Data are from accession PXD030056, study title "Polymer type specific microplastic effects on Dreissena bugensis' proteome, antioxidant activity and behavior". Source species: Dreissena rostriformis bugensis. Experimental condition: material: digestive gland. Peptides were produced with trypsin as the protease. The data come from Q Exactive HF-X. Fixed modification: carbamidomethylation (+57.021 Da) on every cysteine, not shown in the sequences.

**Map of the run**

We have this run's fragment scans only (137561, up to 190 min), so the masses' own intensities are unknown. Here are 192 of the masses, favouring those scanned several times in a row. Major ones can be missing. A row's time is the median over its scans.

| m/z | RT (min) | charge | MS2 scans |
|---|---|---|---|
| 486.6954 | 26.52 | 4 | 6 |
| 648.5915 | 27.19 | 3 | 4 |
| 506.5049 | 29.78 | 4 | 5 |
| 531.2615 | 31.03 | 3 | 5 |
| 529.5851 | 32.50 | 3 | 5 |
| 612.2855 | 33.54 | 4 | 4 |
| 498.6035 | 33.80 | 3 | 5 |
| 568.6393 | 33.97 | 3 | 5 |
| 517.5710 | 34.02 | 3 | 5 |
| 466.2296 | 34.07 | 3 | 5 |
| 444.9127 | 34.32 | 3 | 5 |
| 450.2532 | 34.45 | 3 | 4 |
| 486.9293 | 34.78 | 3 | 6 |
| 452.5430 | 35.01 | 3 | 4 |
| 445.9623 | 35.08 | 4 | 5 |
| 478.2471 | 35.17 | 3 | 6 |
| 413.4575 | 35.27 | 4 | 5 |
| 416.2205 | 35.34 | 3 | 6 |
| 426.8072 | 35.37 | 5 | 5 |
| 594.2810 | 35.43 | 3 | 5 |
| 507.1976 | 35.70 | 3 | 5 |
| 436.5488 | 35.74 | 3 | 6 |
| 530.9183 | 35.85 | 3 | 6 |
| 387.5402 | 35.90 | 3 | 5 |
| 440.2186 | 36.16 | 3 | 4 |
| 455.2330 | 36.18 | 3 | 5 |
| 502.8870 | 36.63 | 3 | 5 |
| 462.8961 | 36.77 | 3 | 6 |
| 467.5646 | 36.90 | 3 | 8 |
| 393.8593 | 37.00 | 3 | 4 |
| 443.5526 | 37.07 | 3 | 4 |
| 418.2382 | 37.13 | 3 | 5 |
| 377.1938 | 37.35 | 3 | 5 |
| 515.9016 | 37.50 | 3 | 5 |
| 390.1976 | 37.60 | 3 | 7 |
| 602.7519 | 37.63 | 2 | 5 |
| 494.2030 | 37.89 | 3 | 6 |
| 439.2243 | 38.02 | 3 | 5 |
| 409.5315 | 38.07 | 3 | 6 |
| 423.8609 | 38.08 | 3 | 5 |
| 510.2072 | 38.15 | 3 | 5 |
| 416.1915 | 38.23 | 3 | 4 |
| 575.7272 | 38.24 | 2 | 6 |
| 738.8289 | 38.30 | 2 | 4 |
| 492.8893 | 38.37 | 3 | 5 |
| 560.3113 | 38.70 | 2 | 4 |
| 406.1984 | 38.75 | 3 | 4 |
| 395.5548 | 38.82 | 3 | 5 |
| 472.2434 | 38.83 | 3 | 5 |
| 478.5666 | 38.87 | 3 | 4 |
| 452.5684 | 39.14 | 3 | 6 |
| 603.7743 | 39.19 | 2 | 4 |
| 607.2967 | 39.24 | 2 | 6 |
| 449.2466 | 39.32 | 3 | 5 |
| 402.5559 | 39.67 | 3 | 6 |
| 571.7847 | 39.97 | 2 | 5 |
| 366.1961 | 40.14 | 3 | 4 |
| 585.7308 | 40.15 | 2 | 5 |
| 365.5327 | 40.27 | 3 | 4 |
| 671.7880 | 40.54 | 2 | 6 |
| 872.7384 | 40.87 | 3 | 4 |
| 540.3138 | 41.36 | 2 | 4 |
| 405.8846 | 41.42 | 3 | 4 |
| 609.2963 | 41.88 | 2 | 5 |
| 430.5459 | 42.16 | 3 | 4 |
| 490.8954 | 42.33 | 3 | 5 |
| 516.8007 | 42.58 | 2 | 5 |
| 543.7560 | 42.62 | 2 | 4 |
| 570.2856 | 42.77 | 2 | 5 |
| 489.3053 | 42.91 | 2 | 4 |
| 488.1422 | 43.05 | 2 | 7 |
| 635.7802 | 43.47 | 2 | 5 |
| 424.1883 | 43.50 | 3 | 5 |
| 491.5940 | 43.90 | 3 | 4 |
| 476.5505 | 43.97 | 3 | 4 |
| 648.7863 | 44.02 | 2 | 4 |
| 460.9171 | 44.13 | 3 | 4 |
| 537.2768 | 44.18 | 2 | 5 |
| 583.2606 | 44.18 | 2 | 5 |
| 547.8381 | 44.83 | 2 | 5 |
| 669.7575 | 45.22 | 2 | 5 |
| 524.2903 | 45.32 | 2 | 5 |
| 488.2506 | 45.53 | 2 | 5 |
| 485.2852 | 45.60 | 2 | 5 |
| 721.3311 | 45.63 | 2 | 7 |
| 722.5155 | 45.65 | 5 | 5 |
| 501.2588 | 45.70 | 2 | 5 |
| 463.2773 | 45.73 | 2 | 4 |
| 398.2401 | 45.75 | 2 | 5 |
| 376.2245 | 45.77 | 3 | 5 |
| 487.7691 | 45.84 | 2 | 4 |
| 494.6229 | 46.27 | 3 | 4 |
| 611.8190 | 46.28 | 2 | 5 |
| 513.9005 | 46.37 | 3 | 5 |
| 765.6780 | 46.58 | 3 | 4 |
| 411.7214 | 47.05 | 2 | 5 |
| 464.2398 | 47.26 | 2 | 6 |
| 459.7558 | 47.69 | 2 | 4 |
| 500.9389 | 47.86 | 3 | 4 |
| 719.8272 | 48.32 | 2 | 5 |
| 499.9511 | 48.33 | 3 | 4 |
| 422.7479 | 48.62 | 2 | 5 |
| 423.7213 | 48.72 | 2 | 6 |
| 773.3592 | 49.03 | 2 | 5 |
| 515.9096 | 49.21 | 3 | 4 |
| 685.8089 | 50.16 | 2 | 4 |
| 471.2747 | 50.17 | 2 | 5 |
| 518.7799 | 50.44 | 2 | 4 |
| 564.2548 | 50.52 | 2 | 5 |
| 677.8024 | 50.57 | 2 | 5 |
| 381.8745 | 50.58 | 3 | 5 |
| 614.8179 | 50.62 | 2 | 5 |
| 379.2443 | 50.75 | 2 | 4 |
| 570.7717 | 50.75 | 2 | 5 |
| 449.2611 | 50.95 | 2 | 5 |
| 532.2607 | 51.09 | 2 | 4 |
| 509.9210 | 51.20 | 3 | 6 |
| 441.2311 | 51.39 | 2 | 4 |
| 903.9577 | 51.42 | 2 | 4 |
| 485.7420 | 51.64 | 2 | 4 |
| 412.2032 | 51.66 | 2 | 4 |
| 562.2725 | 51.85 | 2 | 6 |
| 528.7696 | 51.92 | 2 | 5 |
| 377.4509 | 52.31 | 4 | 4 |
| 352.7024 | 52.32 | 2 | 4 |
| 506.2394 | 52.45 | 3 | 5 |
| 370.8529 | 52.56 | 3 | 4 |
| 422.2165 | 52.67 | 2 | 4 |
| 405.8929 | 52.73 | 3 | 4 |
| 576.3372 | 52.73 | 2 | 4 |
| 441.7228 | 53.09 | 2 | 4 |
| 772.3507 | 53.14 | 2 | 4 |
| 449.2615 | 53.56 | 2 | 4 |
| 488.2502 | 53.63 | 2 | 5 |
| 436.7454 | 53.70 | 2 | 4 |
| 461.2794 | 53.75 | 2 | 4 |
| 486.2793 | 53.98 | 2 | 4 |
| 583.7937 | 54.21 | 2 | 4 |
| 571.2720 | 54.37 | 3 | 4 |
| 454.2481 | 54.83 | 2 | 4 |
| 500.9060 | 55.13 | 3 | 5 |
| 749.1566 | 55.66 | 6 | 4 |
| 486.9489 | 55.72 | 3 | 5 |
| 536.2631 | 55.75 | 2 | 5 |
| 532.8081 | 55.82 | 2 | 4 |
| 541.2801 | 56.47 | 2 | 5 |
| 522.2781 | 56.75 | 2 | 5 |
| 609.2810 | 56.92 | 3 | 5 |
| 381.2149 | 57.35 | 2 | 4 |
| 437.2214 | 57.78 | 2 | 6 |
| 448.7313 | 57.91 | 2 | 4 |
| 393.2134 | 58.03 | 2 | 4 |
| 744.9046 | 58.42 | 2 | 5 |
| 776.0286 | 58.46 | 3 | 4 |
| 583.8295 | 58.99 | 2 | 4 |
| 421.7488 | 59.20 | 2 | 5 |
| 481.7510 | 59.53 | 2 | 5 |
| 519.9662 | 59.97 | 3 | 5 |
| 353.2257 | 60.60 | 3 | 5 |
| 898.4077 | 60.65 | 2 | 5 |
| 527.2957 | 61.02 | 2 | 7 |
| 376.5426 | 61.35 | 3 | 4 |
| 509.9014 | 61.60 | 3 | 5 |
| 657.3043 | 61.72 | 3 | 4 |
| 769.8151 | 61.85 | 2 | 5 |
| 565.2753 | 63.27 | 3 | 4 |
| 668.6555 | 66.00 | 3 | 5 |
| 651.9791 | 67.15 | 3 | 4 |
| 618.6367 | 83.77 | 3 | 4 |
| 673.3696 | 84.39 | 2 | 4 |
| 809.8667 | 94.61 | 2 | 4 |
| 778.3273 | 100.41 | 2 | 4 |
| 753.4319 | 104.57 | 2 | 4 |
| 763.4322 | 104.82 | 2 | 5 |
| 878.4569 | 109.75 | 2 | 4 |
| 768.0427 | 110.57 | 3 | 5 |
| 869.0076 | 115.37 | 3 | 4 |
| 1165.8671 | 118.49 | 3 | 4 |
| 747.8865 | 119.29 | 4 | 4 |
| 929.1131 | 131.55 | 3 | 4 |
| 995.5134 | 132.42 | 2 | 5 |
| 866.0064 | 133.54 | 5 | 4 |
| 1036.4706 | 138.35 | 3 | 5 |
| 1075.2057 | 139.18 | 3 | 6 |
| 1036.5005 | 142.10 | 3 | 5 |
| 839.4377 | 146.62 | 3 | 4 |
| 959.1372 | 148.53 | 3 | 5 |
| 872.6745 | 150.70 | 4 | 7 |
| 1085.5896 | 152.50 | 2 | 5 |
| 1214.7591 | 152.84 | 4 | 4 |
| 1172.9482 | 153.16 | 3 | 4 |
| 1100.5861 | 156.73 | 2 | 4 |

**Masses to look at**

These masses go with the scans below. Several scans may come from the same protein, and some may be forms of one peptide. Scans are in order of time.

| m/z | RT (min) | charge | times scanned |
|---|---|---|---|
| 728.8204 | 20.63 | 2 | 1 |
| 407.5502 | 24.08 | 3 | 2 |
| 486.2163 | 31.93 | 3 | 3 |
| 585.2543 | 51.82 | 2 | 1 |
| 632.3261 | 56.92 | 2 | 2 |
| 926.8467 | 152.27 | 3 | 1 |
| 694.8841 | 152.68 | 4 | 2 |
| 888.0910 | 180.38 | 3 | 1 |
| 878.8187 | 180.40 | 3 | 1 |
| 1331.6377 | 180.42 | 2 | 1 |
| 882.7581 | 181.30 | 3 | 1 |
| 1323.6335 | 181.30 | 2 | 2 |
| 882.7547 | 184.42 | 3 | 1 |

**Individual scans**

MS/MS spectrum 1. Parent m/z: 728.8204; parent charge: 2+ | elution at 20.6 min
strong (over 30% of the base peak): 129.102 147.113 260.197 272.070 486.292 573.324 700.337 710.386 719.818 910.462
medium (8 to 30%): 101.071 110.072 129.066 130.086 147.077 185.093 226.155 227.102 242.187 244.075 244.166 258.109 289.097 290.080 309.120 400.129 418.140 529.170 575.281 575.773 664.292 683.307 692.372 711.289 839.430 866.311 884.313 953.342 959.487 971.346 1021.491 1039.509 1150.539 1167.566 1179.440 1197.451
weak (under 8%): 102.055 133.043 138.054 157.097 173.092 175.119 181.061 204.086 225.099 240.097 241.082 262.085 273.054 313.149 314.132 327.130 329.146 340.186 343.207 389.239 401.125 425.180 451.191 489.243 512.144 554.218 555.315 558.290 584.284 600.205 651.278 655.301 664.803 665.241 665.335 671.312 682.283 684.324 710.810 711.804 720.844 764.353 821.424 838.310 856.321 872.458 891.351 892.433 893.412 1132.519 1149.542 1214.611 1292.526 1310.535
Candidate: ECQEAEHSPELK (almost certain)
Protein: Tr-type G domain-containing protein (DPMN_107685, A0A9D4K7C8, Dreissena polymorpha)
Labelled peaks: 101.071 [Q immonium], 102.055 [a1+], 110.072 [H immonium], 129.102 [y1-H2O+], 130.086 [y1-NH3+], 133.043 [C(cam) immonium], 147.113 [y1+], 157.097 [int. SP-CO], 185.093 [int. SP], 225.099 [int. HS], 227.102 [int. PE], 240.097 [int. QE-H2O], 242.187 [y2-H2O+], 258.109 [int. QE], 260.197 [y2+], 262.085 [a2+], 272.070 [b2-H2O+], 289.097 [int. CQ], 290.080 [b2+], 314.132 [int. SPE], 329.146 [int. QEA], 340.186 [int. PEL], 389.239 [y3+], 400.129 [b3-H2O+], 418.140 [b3+], 425.180 [int. AEHS], 451.191 [int. EHSP], 486.292 [y4+], 529.170 [b4-H2O+], 555.315 [y5-H2O+], 573.324 [y5+], 575.281 [y10-H2O++], 575.773 [y10-NH3++], 584.284 [y10++], 600.205 [b5-H2O+], 655.301 [y11-H2O++], 664.292 [y11++], 692.372 [y6-H2O+], 710.386 [y6+], 719.818 [parent-H2O++], 821.424 [y7-H2O+], 839.430 [y7+], 856.321 [a7+], 866.311 [b7-H2O+], 884.313 [b7+], 910.462 [y8+], 953.342 [b8-H2O+], 971.346 [b8+], 1021.491 [y9-H2O+], 1039.509 [y9+], 1149.542 [y10-H2O+], 1150.539 [y10-NH3+], 1167.566 [y10+], 1179.440 [b10-H2O+], 1197.451 [b10+], 1292.526 [b11-H2O+], 1310.535 [b11+]

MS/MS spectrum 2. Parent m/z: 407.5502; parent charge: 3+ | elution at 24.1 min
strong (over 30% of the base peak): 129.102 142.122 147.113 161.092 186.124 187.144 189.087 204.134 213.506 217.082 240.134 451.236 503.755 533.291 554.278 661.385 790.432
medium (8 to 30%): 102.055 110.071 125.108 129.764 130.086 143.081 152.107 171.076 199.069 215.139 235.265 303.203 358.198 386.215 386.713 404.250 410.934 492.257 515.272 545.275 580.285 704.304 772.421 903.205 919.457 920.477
Candidate: LTSEEKETVGK (almost certain)
Protein: Tr-type G domain-containing protein (DPMN_107685, A0A9D4K7C8, Dreissena polymorpha)
Labelled peaks: 102.055 [E immonium], 129.102 [y1-H2O+], 130.086 [y1-NH3+], 147.113 [y1+], 152.107 [y3++], 161.092 [int. TS-CO], 171.076 [int. TS-H2O], 186.124 [y2-H2O+], 187.144 [a2+], 189.087 [int. TS], 199.069 [int. SE-H2O], 204.134 [y2+], 215.139 [b2+], 217.082 [int. SE], 303.203 [y3+], 386.713 [y7-H2O++], 404.250 [y4+], 451.236 [y8-H2O++], 503.755 [y9++], 533.291 [y5+], 545.275 [y10-H2O++], 554.278 [y10++], 661.385 [y6+], 772.421 [y7-H2O+], 790.432 [y7+]

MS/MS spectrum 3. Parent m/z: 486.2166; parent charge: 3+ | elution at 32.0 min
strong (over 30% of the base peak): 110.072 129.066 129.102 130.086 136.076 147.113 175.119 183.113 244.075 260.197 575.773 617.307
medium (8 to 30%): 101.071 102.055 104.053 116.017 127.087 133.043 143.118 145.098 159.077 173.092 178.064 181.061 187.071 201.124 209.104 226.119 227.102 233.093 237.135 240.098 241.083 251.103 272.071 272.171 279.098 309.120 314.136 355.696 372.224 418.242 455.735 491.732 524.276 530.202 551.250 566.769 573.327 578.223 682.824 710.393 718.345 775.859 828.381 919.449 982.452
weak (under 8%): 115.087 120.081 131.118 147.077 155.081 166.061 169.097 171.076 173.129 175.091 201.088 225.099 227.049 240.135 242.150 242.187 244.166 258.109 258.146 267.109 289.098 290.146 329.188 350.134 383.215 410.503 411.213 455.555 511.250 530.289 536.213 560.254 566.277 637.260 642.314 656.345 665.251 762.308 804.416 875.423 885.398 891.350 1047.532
Same neutral mass as scan 1, in a different charge state, but 11 min later. Shared peaks include scan 1's y1+, y2+, y5+ and y6+.
Candidate: ECQEAEHSPELK (highly likely)
Protein: Tr-type G domain-containing protein (DPMN_107685, A0A9D4K7C8, Dreissena polymorpha)
Labelled peaks: 101.071 [Q immonium], 102.055 [a1+], 110.072 [H immonium], 129.102 [y1-H2O+], 130.086 [y1-NH3+], 133.043 [C(cam) immonium], 147.113 [y1+], 242.187 [y2-H2O+], 260.197 [y2+], 272.071 [b2-H2O+], 314.136 [int. SPE], 355.696 [y6++], 411.213 [y7-H2O++], 455.735 [y8++], 511.250 [y9-H2O++], 573.327 [y5+], 575.773 [y10-NH3++], 710.393 [y6+]

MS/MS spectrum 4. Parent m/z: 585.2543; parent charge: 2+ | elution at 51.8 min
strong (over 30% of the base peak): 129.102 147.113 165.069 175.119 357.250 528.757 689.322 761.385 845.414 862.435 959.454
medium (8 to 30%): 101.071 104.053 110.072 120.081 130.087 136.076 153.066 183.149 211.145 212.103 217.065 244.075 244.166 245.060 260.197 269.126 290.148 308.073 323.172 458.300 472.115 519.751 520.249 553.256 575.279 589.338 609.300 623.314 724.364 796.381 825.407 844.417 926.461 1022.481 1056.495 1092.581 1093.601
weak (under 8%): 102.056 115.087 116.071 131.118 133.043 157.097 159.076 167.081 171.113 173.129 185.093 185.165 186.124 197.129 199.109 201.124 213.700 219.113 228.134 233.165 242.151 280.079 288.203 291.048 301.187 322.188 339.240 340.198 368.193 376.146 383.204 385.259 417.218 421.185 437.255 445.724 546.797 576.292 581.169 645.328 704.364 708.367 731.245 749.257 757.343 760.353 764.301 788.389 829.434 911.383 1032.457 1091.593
Candidate: unknown

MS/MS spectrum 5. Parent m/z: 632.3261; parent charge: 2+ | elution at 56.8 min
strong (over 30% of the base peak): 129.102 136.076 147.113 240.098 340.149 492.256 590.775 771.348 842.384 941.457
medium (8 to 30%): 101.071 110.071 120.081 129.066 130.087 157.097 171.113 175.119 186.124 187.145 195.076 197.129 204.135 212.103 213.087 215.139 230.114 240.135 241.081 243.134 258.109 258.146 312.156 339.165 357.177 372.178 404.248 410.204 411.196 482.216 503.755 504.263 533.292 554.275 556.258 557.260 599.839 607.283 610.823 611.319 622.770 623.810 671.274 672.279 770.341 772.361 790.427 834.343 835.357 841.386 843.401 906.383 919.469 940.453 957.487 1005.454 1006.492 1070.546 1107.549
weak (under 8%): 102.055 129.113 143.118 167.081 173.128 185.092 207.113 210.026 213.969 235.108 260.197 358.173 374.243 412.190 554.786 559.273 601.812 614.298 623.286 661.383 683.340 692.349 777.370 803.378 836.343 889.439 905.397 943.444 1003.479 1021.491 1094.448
Relative to scan 2, the neutral mass is about 43.01 Da heavier. Shared peaks include that scan's y1+, y2+, y4+, y5+, y6+, y7+, y9++ and y10++. Shifted by that mass: that scan's b2+ to 258.146.
Candidate: (+43.01)-LTSEEKETVGK (highly likely)
Protein: Tr-type G domain-containing protein (DPMN_107685, A0A9D4K7C8, Dreissena polymorpha)
Labelled peaks: 102.055 [E immonium], 129.102 [a1+], 130.087 [y1-NH3+], 147.113 [y1+], 157.097 [b1+], 186.124 [y2-H2O+], 204.135 [y2+], 240.135 [b2-H2O+], 258.146 [b2+], 357.177 [b6-H2O++], 404.248 [y4+], 503.755 [y9++], 533.292 [y5+], 554.275 [y10++], 559.273 [b10++], 623.810 [parent-NH3++], 661.383 [y6+], 790.427 [y7+], 842.384 [b7-H2O+], 919.469 [y8+], 943.444 [b8-H2O+], 1006.492 [y9+], 1107.549 [y10+]

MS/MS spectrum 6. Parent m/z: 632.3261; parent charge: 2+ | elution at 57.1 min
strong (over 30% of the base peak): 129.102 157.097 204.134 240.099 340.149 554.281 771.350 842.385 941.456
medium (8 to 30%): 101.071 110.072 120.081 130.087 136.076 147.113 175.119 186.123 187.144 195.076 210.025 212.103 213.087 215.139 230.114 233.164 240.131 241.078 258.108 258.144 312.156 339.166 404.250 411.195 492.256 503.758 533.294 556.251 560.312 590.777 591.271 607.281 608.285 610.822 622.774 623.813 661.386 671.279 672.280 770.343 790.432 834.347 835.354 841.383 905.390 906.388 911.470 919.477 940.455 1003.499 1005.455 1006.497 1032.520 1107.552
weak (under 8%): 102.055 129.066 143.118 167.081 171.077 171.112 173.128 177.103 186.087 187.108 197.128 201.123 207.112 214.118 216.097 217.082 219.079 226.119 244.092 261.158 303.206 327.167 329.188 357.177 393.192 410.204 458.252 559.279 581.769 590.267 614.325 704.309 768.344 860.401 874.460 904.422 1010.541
Same precursor as scan 5 and at about the same time. The peaks in common include scan 5's y5+, y6+, y7+, y8+, y9+, y9++, y10+ and y10++.
Candidate: (+43.01)-LTSEEKETVGK (highly likely)
Protein: Tr-type G domain-containing protein (DPMN_107685, A0A9D4K7C8, Dreissena polymorpha)
Labelled peaks: 102.055 [E immonium], 129.102 [a1+], 130.087 [y1-NH3+], 147.113 [y1+], 157.097 [b1+], 186.123 [y2-H2O+], 187.108 [y2-NH3+], 204.134 [y2+], 240.131 [b2-H2O+], 258.144 [b2+], 303.206 [y3+], 327.167 [b3-H2O+], 357.177 [b6-H2O++], 404.250 [y4+], 503.758 [y9++], 533.294 [y5+], 554.281 [y10++], 559.279 [b10++], 623.813 [parent-NH3++], 661.386 [y6+], 790.432 [y7+], 842.385 [b7-H2O+], 860.401 [b7+], 919.477 [y8+], 1006.497 [y9+], 1107.552 [y10+]

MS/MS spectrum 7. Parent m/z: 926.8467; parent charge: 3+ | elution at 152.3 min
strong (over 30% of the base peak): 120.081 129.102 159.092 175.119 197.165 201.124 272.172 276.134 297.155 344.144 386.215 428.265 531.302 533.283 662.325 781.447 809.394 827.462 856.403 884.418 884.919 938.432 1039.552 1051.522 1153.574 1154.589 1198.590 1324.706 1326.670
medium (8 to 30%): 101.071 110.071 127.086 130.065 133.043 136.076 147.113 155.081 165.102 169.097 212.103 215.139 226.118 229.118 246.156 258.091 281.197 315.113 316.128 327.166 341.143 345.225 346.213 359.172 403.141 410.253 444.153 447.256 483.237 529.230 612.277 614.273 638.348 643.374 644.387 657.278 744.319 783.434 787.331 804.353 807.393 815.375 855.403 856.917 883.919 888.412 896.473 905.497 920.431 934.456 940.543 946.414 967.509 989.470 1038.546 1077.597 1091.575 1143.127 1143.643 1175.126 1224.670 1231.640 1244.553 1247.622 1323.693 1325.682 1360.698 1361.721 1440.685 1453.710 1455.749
Candidate: KWLPAGDALLQM(+15.99)IVFHLPSPVTAQK as its M+2 isotope (highly likely)
Protein: Tr-type G domain-containing protein (DPMN_107685, A0A9D4K7C8, Dreissena polymorpha)
Labelled peaks: 101.071 [Q immonium], 110.071 [H immonium], 120.081 [F immonium], 129.102 [y1-H2O+], 147.113 [y1+], 159.092 [W immonium], 410.253 [b3-H2O+], 428.265 [b3+], 447.256 [y4+], 643.374 [y6+], 783.434 [y14-H2O++], 827.462 [y8+], 940.543 [y9+], 1077.597 [y10+], 1143.127 [y22-CH4SO++], 1175.126 [y22++], 1224.670 [y11+], 1324.706 [y24++]

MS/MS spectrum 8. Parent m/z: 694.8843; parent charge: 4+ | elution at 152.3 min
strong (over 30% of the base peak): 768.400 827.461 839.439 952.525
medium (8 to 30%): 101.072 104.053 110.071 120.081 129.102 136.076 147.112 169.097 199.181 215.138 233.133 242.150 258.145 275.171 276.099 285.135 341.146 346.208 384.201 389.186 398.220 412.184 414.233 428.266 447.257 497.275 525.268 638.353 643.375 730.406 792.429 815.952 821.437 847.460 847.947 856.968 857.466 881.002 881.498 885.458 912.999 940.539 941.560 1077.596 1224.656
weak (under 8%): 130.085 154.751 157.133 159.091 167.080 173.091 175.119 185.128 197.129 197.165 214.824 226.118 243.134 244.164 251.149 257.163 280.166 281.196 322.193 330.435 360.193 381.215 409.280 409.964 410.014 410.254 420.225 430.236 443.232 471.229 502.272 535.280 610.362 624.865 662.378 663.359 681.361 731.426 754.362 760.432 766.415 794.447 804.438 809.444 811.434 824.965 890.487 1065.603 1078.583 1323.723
Candidate: KWLPAGDALLQM(+15.99)IVFHLPSPVTAQK (almost certain)
Protein: Tr-type G domain-containing protein (DPMN_107685, A0A9D4K7C8, Dreissena polymorpha)
Labelled peaks: 101.072 [Q immonium], 104.053 [M immonium], 110.071 [H immonium], 120.081 [F immonium], 129.102 [y1-H2O+], 130.085 [y1-NH3+], 147.112 [y1+], 157.133 [int. AL-CO], 159.091 [W immonium], 169.097 [int. PA], 173.091 [int. TA], 185.128 [int. AL], 197.129 [int. PV], 226.118 [int. PAG], 242.150 [int. LQ], 251.149 [int. HL], 258.145 [y2-NH3+], 275.171 [y2+], 276.099 [int. QM(+15.99)], 285.135 [int. FH], 322.193 [y6++], 341.146 [int. PAGD], 346.208 [y3+], 360.193 [int. M(+15.99)IV], 381.215 [int. PSPV], 384.201 [int. VFH], 389.186 [int. LQM(+15.99)], 398.220 [int. FHL], 410.254 [b3-H2O+], 412.184 [int. PAGDA], 414.233 [y8++], 420.225 [b8++], 428.266 [b3+], 430.236 [y4-NH3+], 447.257 [y4+], 525.268 [int. PAGDAL], 643.375 [y6+], 662.378 [y12++], 730.406 [y7+], 760.432 [y14-CH4SO++], 768.400 [b7+], 792.429 [y14++], 809.444 [y8-H2O+], 821.437 [b8-H2O+], 827.461 [y8+], 839.439 [b8+], 847.460 [y15-H2O++], 847.947 [y15-NH3++], 881.002 [y16-CH4SO++], 881.498 [y16-CH4SO++ isotope], 912.999 [y16++], 940.539 [y9+], 952.525 [b9+], 1065.603 [b10+], 1077.596 [y10+], 1224.656 [y11+], 1323.723 [y12+]

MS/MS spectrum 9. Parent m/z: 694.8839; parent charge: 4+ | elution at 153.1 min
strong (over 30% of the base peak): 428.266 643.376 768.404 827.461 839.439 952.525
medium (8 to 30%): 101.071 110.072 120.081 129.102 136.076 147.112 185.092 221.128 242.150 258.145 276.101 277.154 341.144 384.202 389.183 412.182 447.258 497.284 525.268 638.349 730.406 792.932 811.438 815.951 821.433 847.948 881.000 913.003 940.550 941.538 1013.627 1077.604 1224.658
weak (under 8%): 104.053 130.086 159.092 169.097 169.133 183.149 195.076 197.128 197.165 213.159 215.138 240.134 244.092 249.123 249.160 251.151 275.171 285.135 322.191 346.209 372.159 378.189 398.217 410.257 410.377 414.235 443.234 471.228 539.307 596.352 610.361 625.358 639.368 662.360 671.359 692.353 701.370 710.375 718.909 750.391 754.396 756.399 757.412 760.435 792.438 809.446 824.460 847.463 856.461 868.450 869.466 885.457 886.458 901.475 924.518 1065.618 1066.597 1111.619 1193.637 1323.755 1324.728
Same precursor as scan 8. Recurring here: scan 8's y7+, y8+, y8++, y9+, y10+, y11+, y14++ and y16++.
Candidate: KWLPAGDALLQM(+15.99)IVFHLPSPVTAQK (almost certain)
Protein: Tr-type G domain-containing protein (DPMN_107685, A0A9D4K7C8, Dreissena polymorpha)
Labelled peaks: 101.071 [Q immonium], 104.053 [M immonium], 110.072 [H immonium], 120.081 [F immonium], 129.102 [y1-H2O+], 130.086 [y1-NH3+], 147.112 [y1+], 159.092 [W immonium], 169.097 [int. PA], 169.133 [int. PV-CO], 185.092 [int. PS], 197.128 [int. PV], 213.159 [int. IV], 242.150 [int. LQ], 244.092 [int. AGD], 251.151 [int. HL], 258.145 [y2-NH3+], 275.171 [y2+], 276.101 [int. QM(+15.99)], 285.135 [int. FH], 322.191 [y6++], 341.144 [int. PAGD], 346.209 [y3+], 384.202 [int. VFH], 389.183 [int. LQM(+15.99)], 398.217 [int. FHL], 410.257 [b3-H2O+], 412.182 [int. PAGDA], 414.235 [y8++], 428.266 [b3+], 447.258 [y4+], 497.284 [int. IVFH], 525.268 [int. PAGDAL], 539.307 [y10++], 596.352 [b5+], 625.358 [y6-H2O+], 643.376 [y6+], 718.909 [y13++], 730.406 [y7+], 750.391 [b7-H2O+], 760.435 [y14-CH4SO++], 768.404 [b7+], 792.438 [y14++], 809.446 [y8-H2O+], 821.433 [b8-H2O+], 824.460 [y15-CH4SO++], 827.461 [y8+], 839.439 [b8+], 847.463 [y15-H2O++], 847.948 [y15-NH3++], 856.461 [y15++], 913.003 [y16++], 940.550 [y9+], 952.525 [b9+], 1065.618 [b10+], 1077.604 [y10+], 1224.658 [y11+], 1323.755 [y12+], 1324.728 [y24++]

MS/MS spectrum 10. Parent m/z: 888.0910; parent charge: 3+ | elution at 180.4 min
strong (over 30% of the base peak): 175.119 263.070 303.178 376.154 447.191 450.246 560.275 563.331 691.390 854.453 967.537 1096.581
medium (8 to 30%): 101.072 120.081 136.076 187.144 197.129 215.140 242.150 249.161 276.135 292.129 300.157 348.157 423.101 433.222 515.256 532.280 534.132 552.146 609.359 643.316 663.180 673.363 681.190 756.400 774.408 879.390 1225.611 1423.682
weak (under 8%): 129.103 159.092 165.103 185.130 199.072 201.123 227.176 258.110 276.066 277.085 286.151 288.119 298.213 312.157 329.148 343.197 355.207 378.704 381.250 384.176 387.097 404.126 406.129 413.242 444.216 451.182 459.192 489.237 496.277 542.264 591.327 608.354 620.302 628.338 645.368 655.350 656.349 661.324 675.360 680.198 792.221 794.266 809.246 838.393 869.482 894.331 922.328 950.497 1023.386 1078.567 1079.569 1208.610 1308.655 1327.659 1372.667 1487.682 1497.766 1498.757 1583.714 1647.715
Candidate: M(+15.99)DLALLTLQCDM(+15.99)EELYQIFQR (almost certain)
Protein: Tr-type G domain-containing protein (DPMN_107685, A0A9D4K7C8, Dreissena polymorpha)
Labelled peaks: 101.072 [Q immonium], 120.081 [F immonium], 136.076 [Y immonium], 175.119 [y1+], 185.130 [int. LA], 187.144 [int. LT-CO], 197.129 [int. LT-H2O], 199.072 [b2-CH4SO+], 215.140 [int. LT], 227.176 [int. LL], 242.150 [int. LQ], 263.070 [b2+], 276.066 [int. CD], 276.135 [int. FQ], 277.085 [int. M(+15.99)E], 286.151 [y2-NH3+], 292.129 [int. YQ], 298.213 [int. LAL], 300.157 [int. DLA], 303.178 [y2+], 312.157 [b3-CH4SO+], 343.197 [int. TLQ], 348.157 [a3+], 376.154 [b3+], 404.126 [int. QCD], 406.129 [int. M(+15.99)EE], 413.242 [int. DLAL], 423.101 [int. CDM(+15.99)], 433.222 [y3-NH3+], 447.191 [b4+], 450.246 [y3+], 496.277 [b5-CH4SO+], 532.280 [a5+], 542.264 [b5-H2O+], 552.146 [int. CDM(+15.99)E], 560.275 [b5+], 563.331 [y4+], 609.359 [b6-CH4SO+], 645.368 [a6+], 655.350 [b6-H2O+], 673.363 [b6+], 691.390 [y5+], 756.400 [b7-H2O+], 774.408 [b7+], 854.453 [y6+], 869.482 [b8-H2O+], 879.390 [y13-H2O++], 967.537 [y7+], 1078.567 [y8-H2O+], 1079.569 [y8-H2O+ isotope], 1096.581 [y8+], 1308.655 [y10-CH4SO+], 1372.667 [y10+], 1423.682 [y11-CH4SO+], 1487.682 [y11+], 1583.714 [y12-CH4SO+], 1647.715 [y12+]

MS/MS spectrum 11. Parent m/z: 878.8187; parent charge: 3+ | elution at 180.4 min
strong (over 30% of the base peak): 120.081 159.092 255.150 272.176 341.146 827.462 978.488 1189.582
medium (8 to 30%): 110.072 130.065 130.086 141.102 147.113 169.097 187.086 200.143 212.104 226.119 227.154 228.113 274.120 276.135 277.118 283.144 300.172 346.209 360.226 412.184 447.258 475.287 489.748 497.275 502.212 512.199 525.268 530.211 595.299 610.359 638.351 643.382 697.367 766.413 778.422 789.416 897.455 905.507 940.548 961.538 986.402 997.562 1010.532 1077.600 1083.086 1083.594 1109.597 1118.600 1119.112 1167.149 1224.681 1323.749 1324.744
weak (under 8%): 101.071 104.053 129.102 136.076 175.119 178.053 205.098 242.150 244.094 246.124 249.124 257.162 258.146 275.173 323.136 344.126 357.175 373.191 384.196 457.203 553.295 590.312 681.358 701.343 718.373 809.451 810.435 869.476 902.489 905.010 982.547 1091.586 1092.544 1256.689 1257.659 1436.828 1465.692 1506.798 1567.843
Candidate: WLPAGDALLQMIVFHLPSPVTAQK as its M+2 isotope (almost certain)
Protein: Tr-type G domain-containing protein (DPMN_107685, A0A9D4K7C8, Dreissena polymorpha)
Labelled peaks: 101.071 [Q immonium], 104.053 [M immonium], 110.072 [H immonium], 120.081 [F immonium], 129.102 [y1-H2O+], 130.086 [y1-NH3+], 141.102 [int. PA-CO], 147.113 [y1+], 159.092 [W immonium], 169.097 [int. PA], 226.119 [int. PAG], 242.150 [int. LQ], 244.094 [int. AGD], 257.162 [y2-H2O+], 258.146 [y2-NH3+], 272.176 [a2+], 275.173 [y2+], 300.172 [b2+], 341.146 [int. PAGD], 346.209 [y3+], 357.175 [int. GDAL], 360.226 [int. IVF], 373.191 [int. LQM], 412.184 [int. PAGDA], 447.258 [y4+], 497.275 [int. PVTAQ], 525.268 [int. PAGDAL], 643.382 [y6+], 809.451 [y8-H2O+], 810.435 [y8-NH3+], 827.462 [y8+], 905.010 [y16++], 905.507 [y16++ isotope], 940.548 [y9+], 961.538 [y17++], 1077.600 [y10+], 1083.086 [y20++], 1083.594 [y20++ isotope], 1109.597 [y21-H2O++], 1118.600 [y21++], 1167.149 [y22++], 1224.681 [y11+], 1323.749 [y12+], 1324.744 [y12+ isotope], 1436.828 [y13+], 1567.843 [y14+]

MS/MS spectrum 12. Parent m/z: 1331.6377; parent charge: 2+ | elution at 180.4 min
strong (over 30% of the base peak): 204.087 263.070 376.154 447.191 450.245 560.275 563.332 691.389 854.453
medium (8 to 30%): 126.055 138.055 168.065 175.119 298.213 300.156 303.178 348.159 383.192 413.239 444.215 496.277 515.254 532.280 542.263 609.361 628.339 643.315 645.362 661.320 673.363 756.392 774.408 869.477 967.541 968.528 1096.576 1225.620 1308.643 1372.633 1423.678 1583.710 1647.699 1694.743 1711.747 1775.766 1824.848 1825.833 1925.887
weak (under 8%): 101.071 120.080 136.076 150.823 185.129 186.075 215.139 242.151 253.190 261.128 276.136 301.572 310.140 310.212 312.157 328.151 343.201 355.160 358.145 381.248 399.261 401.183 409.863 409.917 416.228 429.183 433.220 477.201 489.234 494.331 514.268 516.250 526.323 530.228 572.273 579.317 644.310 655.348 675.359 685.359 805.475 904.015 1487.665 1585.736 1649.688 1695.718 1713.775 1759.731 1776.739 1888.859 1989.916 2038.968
Same neutral mass as scan 10, in a different charge state and at about the same time. The peaks in common include that scan's y3+, y4+, y5+, y6+, y7+, y8+, y11+ and y12+.
Candidate: M(+15.99)DLALLTLQCDM(+15.99)EELYQIFQR (almost certain)
Protein: Tr-type G domain-containing protein (DPMN_107685, A0A9D4K7C8, Dreissena polymorpha)
Labelled peaks: 101.071 [Q immonium], 120.080 [F immonium], 136.076 [Y immonium], 175.119 [y1+], 185.129 [int. LA], 215.139 [int. LT], 242.151 [int. LQ], 263.070 [b2+], 276.136 [int. FQ], 298.213 [int. LAL], 300.156 [int. DLA], 303.178 [y2+], 312.157 [b3-CH4SO+], 348.159 [a3+], 358.145 [b3-H2O+], 376.154 [b3+], 383.192 [b4-CH4SO+], 399.261 [int. ALLT], 413.239 [int. DLAL], 429.183 [b4-H2O+], 433.220 [y3-NH3+], 447.191 [b4+], 450.245 [y3+], 496.277 [b5-CH4SO+], 532.280 [a5+], 542.263 [b5-H2O+], 560.275 [b5+], 563.332 [y4+], 609.361 [b6-CH4SO+], 645.362 [a6+], 655.348 [b6-H2O+], 673.363 [b6+], 691.389 [y5+], 756.392 [b7-H2O+], 774.408 [b7+], 854.453 [y6+], 869.477 [b8-H2O+], 967.541 [y7+], 1096.576 [y8+], 1225.620 [y9+], 1423.678 [y11-CH4SO+], 1487.665 [y11+], 1583.710 [y12-CH4SO+], 1647.699 [y12+], 1695.718 [b14+], 1775.766 [y13+], 1888.859 [y14+], 1989.916 [y15+]

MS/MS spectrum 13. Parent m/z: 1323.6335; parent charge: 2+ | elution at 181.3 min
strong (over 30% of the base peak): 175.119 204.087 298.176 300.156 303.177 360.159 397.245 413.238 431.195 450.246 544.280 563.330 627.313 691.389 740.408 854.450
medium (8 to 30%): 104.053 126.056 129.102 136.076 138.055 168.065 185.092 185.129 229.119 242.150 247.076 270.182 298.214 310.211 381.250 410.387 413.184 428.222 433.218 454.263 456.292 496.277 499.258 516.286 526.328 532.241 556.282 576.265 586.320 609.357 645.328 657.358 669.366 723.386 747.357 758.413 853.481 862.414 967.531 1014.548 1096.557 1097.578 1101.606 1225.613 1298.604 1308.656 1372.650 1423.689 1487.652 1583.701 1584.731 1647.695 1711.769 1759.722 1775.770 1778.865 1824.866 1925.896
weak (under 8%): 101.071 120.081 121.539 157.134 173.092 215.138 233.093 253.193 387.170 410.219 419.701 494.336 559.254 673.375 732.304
Against scan 10, this peptide measures about 16.00 Da lighter. Shared peaks include scan 10's y2+, y3+, y4+, y5+, y6+, y7+, y10+ and y12+. Shifted by that mass: scan 10's b2+ to 247.076, b3+ to 360.159, b4+ to 431.195, b5+ to 544.280, b6+ to 657.358.
Candidate: MDLALLTLQCDM(+15.99)EELYQIFQR (almost certain)
Protein: Tr-type G domain-containing protein (DPMN_107685, A0A9D4K7C8, Dreissena polymorpha)
Labelled peaks: 101.071 [Q immonium], 104.053 [M immonium], 120.081 [F immonium], 136.076 [Y immonium], 157.134 [int. LA-CO], 175.119 [y1+], 185.129 [int. LA], 215.138 [int. LT], 229.119 [int. DL], 242.150 [int. LQ], 247.076 [b2+], 298.214 [int. LAL], 300.156 [int. DLA], 303.177 [y2+], 360.159 [b3+], 413.184 [b4-H2O+], 413.238 [int. DLAL], 431.195 [b4+], 433.218 [y3-NH3+], 450.246 [y3+], 516.286 [a5+], 544.280 [b5+], 563.330 [y4+], 657.358 [b6+], 691.389 [y5+], 740.408 [b7-H2O+], 758.413 [b7+], 853.481 [b8-H2O+], 854.450 [y6+], 967.531 [y7+], 1225.613 [y9+], 1308.656 [y10-CH4SO+], 1372.650 [y10+], 1423.689 [y11-CH4SO+], 1647.695 [y12+], 1711.769 [y13-CH4SO+], 1775.770 [y13+], 1824.866 [y14-CH4SO+], 1925.896 [y15-CH4SO+]

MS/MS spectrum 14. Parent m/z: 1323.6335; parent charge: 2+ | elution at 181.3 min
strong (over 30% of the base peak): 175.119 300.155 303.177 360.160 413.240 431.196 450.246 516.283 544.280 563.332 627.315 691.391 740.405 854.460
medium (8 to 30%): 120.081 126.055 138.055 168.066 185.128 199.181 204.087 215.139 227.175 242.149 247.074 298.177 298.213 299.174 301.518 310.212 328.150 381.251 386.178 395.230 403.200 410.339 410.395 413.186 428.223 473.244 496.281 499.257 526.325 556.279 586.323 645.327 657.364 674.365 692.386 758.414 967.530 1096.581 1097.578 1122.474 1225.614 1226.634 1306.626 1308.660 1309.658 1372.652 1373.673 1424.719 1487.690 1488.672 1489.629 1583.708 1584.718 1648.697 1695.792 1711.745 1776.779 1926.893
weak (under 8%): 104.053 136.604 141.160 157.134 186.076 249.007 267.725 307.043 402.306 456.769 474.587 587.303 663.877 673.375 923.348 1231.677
Same precursor as scan 13 and at about the same time. Recurring here: that scan's y2+, y3+, y4+, y5+, y6+, y7+, y9+ and y10+.
Candidate: MDLALLTLQCDM(+15.99)EELYQIFQR (almost certain)
Protein: Tr-type G domain-containing protein (DPMN_107685, A0A9D4K7C8, Dreissena polymorpha)
Labelled peaks: 104.053 [M immonium], 120.081 [F immonium], 157.134 [int. LA-CO], 175.119 [y1+], 185.128 [int. LA], 199.181 [int. LL-CO], 215.139 [int. LT], 227.175 [int. LL], 242.149 [int. LQ], 247.074 [b2+], 298.213 [int. LAL], 300.155 [int. DLA], 303.177 [y2+], 360.160 [b3+], 403.200 [a4+], 413.186 [b4-H2O+], 413.240 [int. DLAL], 431.196 [b4+], 450.246 [y3+], 516.283 [a5+], 544.280 [b5+], 563.332 [y4+], 657.364 [b6+], 674.365 [y5-NH3+], 691.391 [y5+], 740.405 [b7-H2O+], 758.414 [b7+], 854.460 [y6+], 967.530 [y7+], 1096.581 [y8+], 1097.578 [y8+ isotope], 1225.614 [y9+], 1308.660 [y10-CH4SO+], 1309.658 [y10-CH4SO+ isotope], 1372.652 [y10+], 1487.690 [y11+], 1583.708 [y12-CH4SO+], 1584.718 [y12-CH4SO+ isotope]

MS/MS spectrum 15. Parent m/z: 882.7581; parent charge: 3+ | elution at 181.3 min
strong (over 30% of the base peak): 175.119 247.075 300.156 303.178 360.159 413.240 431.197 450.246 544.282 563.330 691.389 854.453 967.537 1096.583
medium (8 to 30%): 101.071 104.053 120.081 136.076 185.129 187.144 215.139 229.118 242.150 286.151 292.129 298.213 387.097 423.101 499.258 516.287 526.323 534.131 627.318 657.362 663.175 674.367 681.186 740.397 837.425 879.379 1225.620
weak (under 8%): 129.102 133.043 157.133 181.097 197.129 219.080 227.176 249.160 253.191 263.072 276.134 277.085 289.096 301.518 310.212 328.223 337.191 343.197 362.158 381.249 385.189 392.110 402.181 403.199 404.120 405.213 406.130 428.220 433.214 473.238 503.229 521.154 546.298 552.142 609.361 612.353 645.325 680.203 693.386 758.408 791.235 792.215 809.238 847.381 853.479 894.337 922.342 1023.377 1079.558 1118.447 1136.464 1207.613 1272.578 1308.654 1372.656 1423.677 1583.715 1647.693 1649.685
The same neutral mass as scan 13, in a different charge state and at about the same time. Shared peaks include that scan's y2+, y3+, y4+, y5+, y6+, y7+, y9+ and y10+.
Candidate: MDLALLTLQCDM(+15.99)EELYQIFQR (almost certain)
Protein: Tr-type G domain-containing protein (DPMN_107685, A0A9D4K7C8, Dreissena polymorpha)
Labelled peaks: 101.071 [Q immonium], 104.053 [M immonium], 120.081 [F immonium], 133.043 [C(cam) immonium], 136.076 [Y immonium], 157.133 [int. LA-CO], 175.119 [y1+], 185.129 [int. LA], 187.144 [int. LT-CO], 197.129 [int. LT-H2O], 215.139 [int. LT], 219.080 [a2+], 227.176 [int. LL], 229.118 [int. DL], 242.150 [int. LQ], 247.075 [b2+], 263.072 [int. DM(+15.99)], 276.134 [int. FQ], 277.085 [int. M(+15.99)E], 286.151 [y2-NH3+], 289.096 [int. QC], 292.129 [int. YQ], 298.213 [int. LAL], 300.156 [int. DLA], 303.178 [y2+], 310.212 [int. LLT-H2O], 328.223 [int. LLT], 343.197 [int. TLQ], 360.159 [b3+], 392.110 [int. DM(+15.99)E], 402.181 [int. LQC], 403.199 [a4+], 405.213 [int. LYQ], 406.130 [int. M(+15.99)EE], 413.240 [int. DLAL], 423.101 [int. CDM(+15.99)], 431.197 [b4+], 450.246 [y3+], 503.229 [int. TLQC], 516.287 [a5+], 521.154 [int. DM(+15.99)EE], 544.282 [b5+], 546.298 [y4-NH3+], 552.142 [int. CDM(+15.99)E], 563.330 [y4+], 657.362 [b6+], 674.367 [y5-NH3+], 691.389 [y5+], 740.397 [b7-H2O+], 758.408 [b7+], 837.425 [y6-NH3+], 853.479 [b8-H2O+], 854.453 [y6+], 879.379 [y13-H2O++], 967.537 [y7+], 1079.558 [y8-NH3+], 1096.583 [y8+], 1207.613 [y9-H2O+], 1225.620 [y9+], 1308.654 [y10-CH4SO+], 1372.656 [y10+], 1423.677 [y11-CH4SO+], 1583.715 [y12-CH4SO+]

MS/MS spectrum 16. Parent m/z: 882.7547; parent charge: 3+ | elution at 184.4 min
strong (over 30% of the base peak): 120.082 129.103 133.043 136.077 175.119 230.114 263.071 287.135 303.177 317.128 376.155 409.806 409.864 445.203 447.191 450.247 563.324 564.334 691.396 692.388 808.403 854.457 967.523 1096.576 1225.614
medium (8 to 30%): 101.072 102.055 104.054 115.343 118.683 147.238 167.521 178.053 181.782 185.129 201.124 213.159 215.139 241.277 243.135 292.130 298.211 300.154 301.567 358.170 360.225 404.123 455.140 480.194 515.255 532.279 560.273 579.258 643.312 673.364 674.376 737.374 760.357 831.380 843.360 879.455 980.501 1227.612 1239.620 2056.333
Same neutral mass as scan 13, in a different charge state, but 3 min later. A modification may sit on another residue here, which would move the fragments between the two sites. Shared peaks include scan 13's y1+, y2+, y3+, y4+, y5+, y6+, y7+ and y9+.
Candidate: M(+15.99)DLALLTLQCDMEELYQIFQR (almost certain)
Protein: Tr-type G domain-containing protein (DPMN_107685, A0A9D4K7C8, Dreissena polymorpha)
Labelled peaks: 101.072 [Q immonium], 102.055 [E immonium], 104.054 [M immonium], 120.082 [F immonium], 133.043 [C(cam) immonium], 136.077 [Y immonium], 175.119 [y1+], 185.129 [int. LA], 215.139 [int. LT], 243.135 [int. EL], 263.071 [b2+], 292.130 [int. YQ], 298.211 [int. LAL], 300.154 [int. DLA], 303.177 [y2+], 376.155 [b3+], 404.123 [int. QCD], 447.191 [b4+], 450.247 [y3+], 532.279 [a5+], 560.273 [b5+], 563.324 [y4+], 673.364 [b6+], 691.396 [y5+], 854.457 [y6+], 967.523 [y7+], 1096.576 [y8+], 1225.614 [y9+]

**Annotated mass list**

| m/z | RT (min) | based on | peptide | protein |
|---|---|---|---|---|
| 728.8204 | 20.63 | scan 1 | ECQEAEHSPELK | Tr-type G domain-containing protein (A0A9D4K7C8) |
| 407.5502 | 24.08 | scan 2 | LTSEEKETVGK | Tr-type G domain-containing protein (A0A9D4K7C8) |
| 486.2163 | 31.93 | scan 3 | ECQEAEHSPELK | Tr-type G domain-containing protein (A0A9D4K7C8) |
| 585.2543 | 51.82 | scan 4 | unlabelled | - |
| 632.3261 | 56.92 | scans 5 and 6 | (+43.01)-LTSEEKETVGK | Tr-type G domain-containing protein (A0A9D4K7C8) |
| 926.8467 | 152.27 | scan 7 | KWLPAGDALLQM(+15.99)IVFHLPSPVTAQK as its M+2 isotope | Tr-type G domain-containing protein (A0A9D4K7C8) |
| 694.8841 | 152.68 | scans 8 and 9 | KWLPAGDALLQM(+15.99)IVFHLPSPVTAQK | Tr-type G domain-containing protein (A0A9D4K7C8) |
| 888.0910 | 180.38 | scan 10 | M(+15.99)DLALLTLQCDM(+15.99)EELYQIFQR | Tr-type G domain-containing protein (A0A9D4K7C8) |
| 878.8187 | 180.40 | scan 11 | WLPAGDALLQMIVFHLPSPVTAQK as its M+2 isotope | Tr-type G domain-containing protein (A0A9D4K7C8) |
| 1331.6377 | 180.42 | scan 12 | M(+15.99)DLALLTLQCDM(+15.99)EELYQIFQR | Tr-type G domain-containing protein (A0A9D4K7C8) |
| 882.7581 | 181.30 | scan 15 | MDLALLTLQCDM(+15.99)EELYQIFQR | Tr-type G domain-containing protein (A0A9D4K7C8) |
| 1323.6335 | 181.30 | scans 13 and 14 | MDLALLTLQCDM(+15.99)EELYQIFQR | Tr-type G domain-containing protein (A0A9D4K7C8) |
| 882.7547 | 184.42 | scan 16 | M(+15.99)DLALLTLQCDMEELYQIFQR | Tr-type G domain-containing protein (A0A9D4K7C8) |

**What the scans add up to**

- Scans 1, 2, 3, 5, 6, 7, 8, 9, 10, 11, 12, 13, 14, 15 and 16: 5 peptides of Tr-type G domain-containing protein (DPMN_107685, A0A9D4K7C8, Dreissena polymorpha). These scans cover residues 163-183, 292-303, 317-327 and 336-360 of its 689 residues.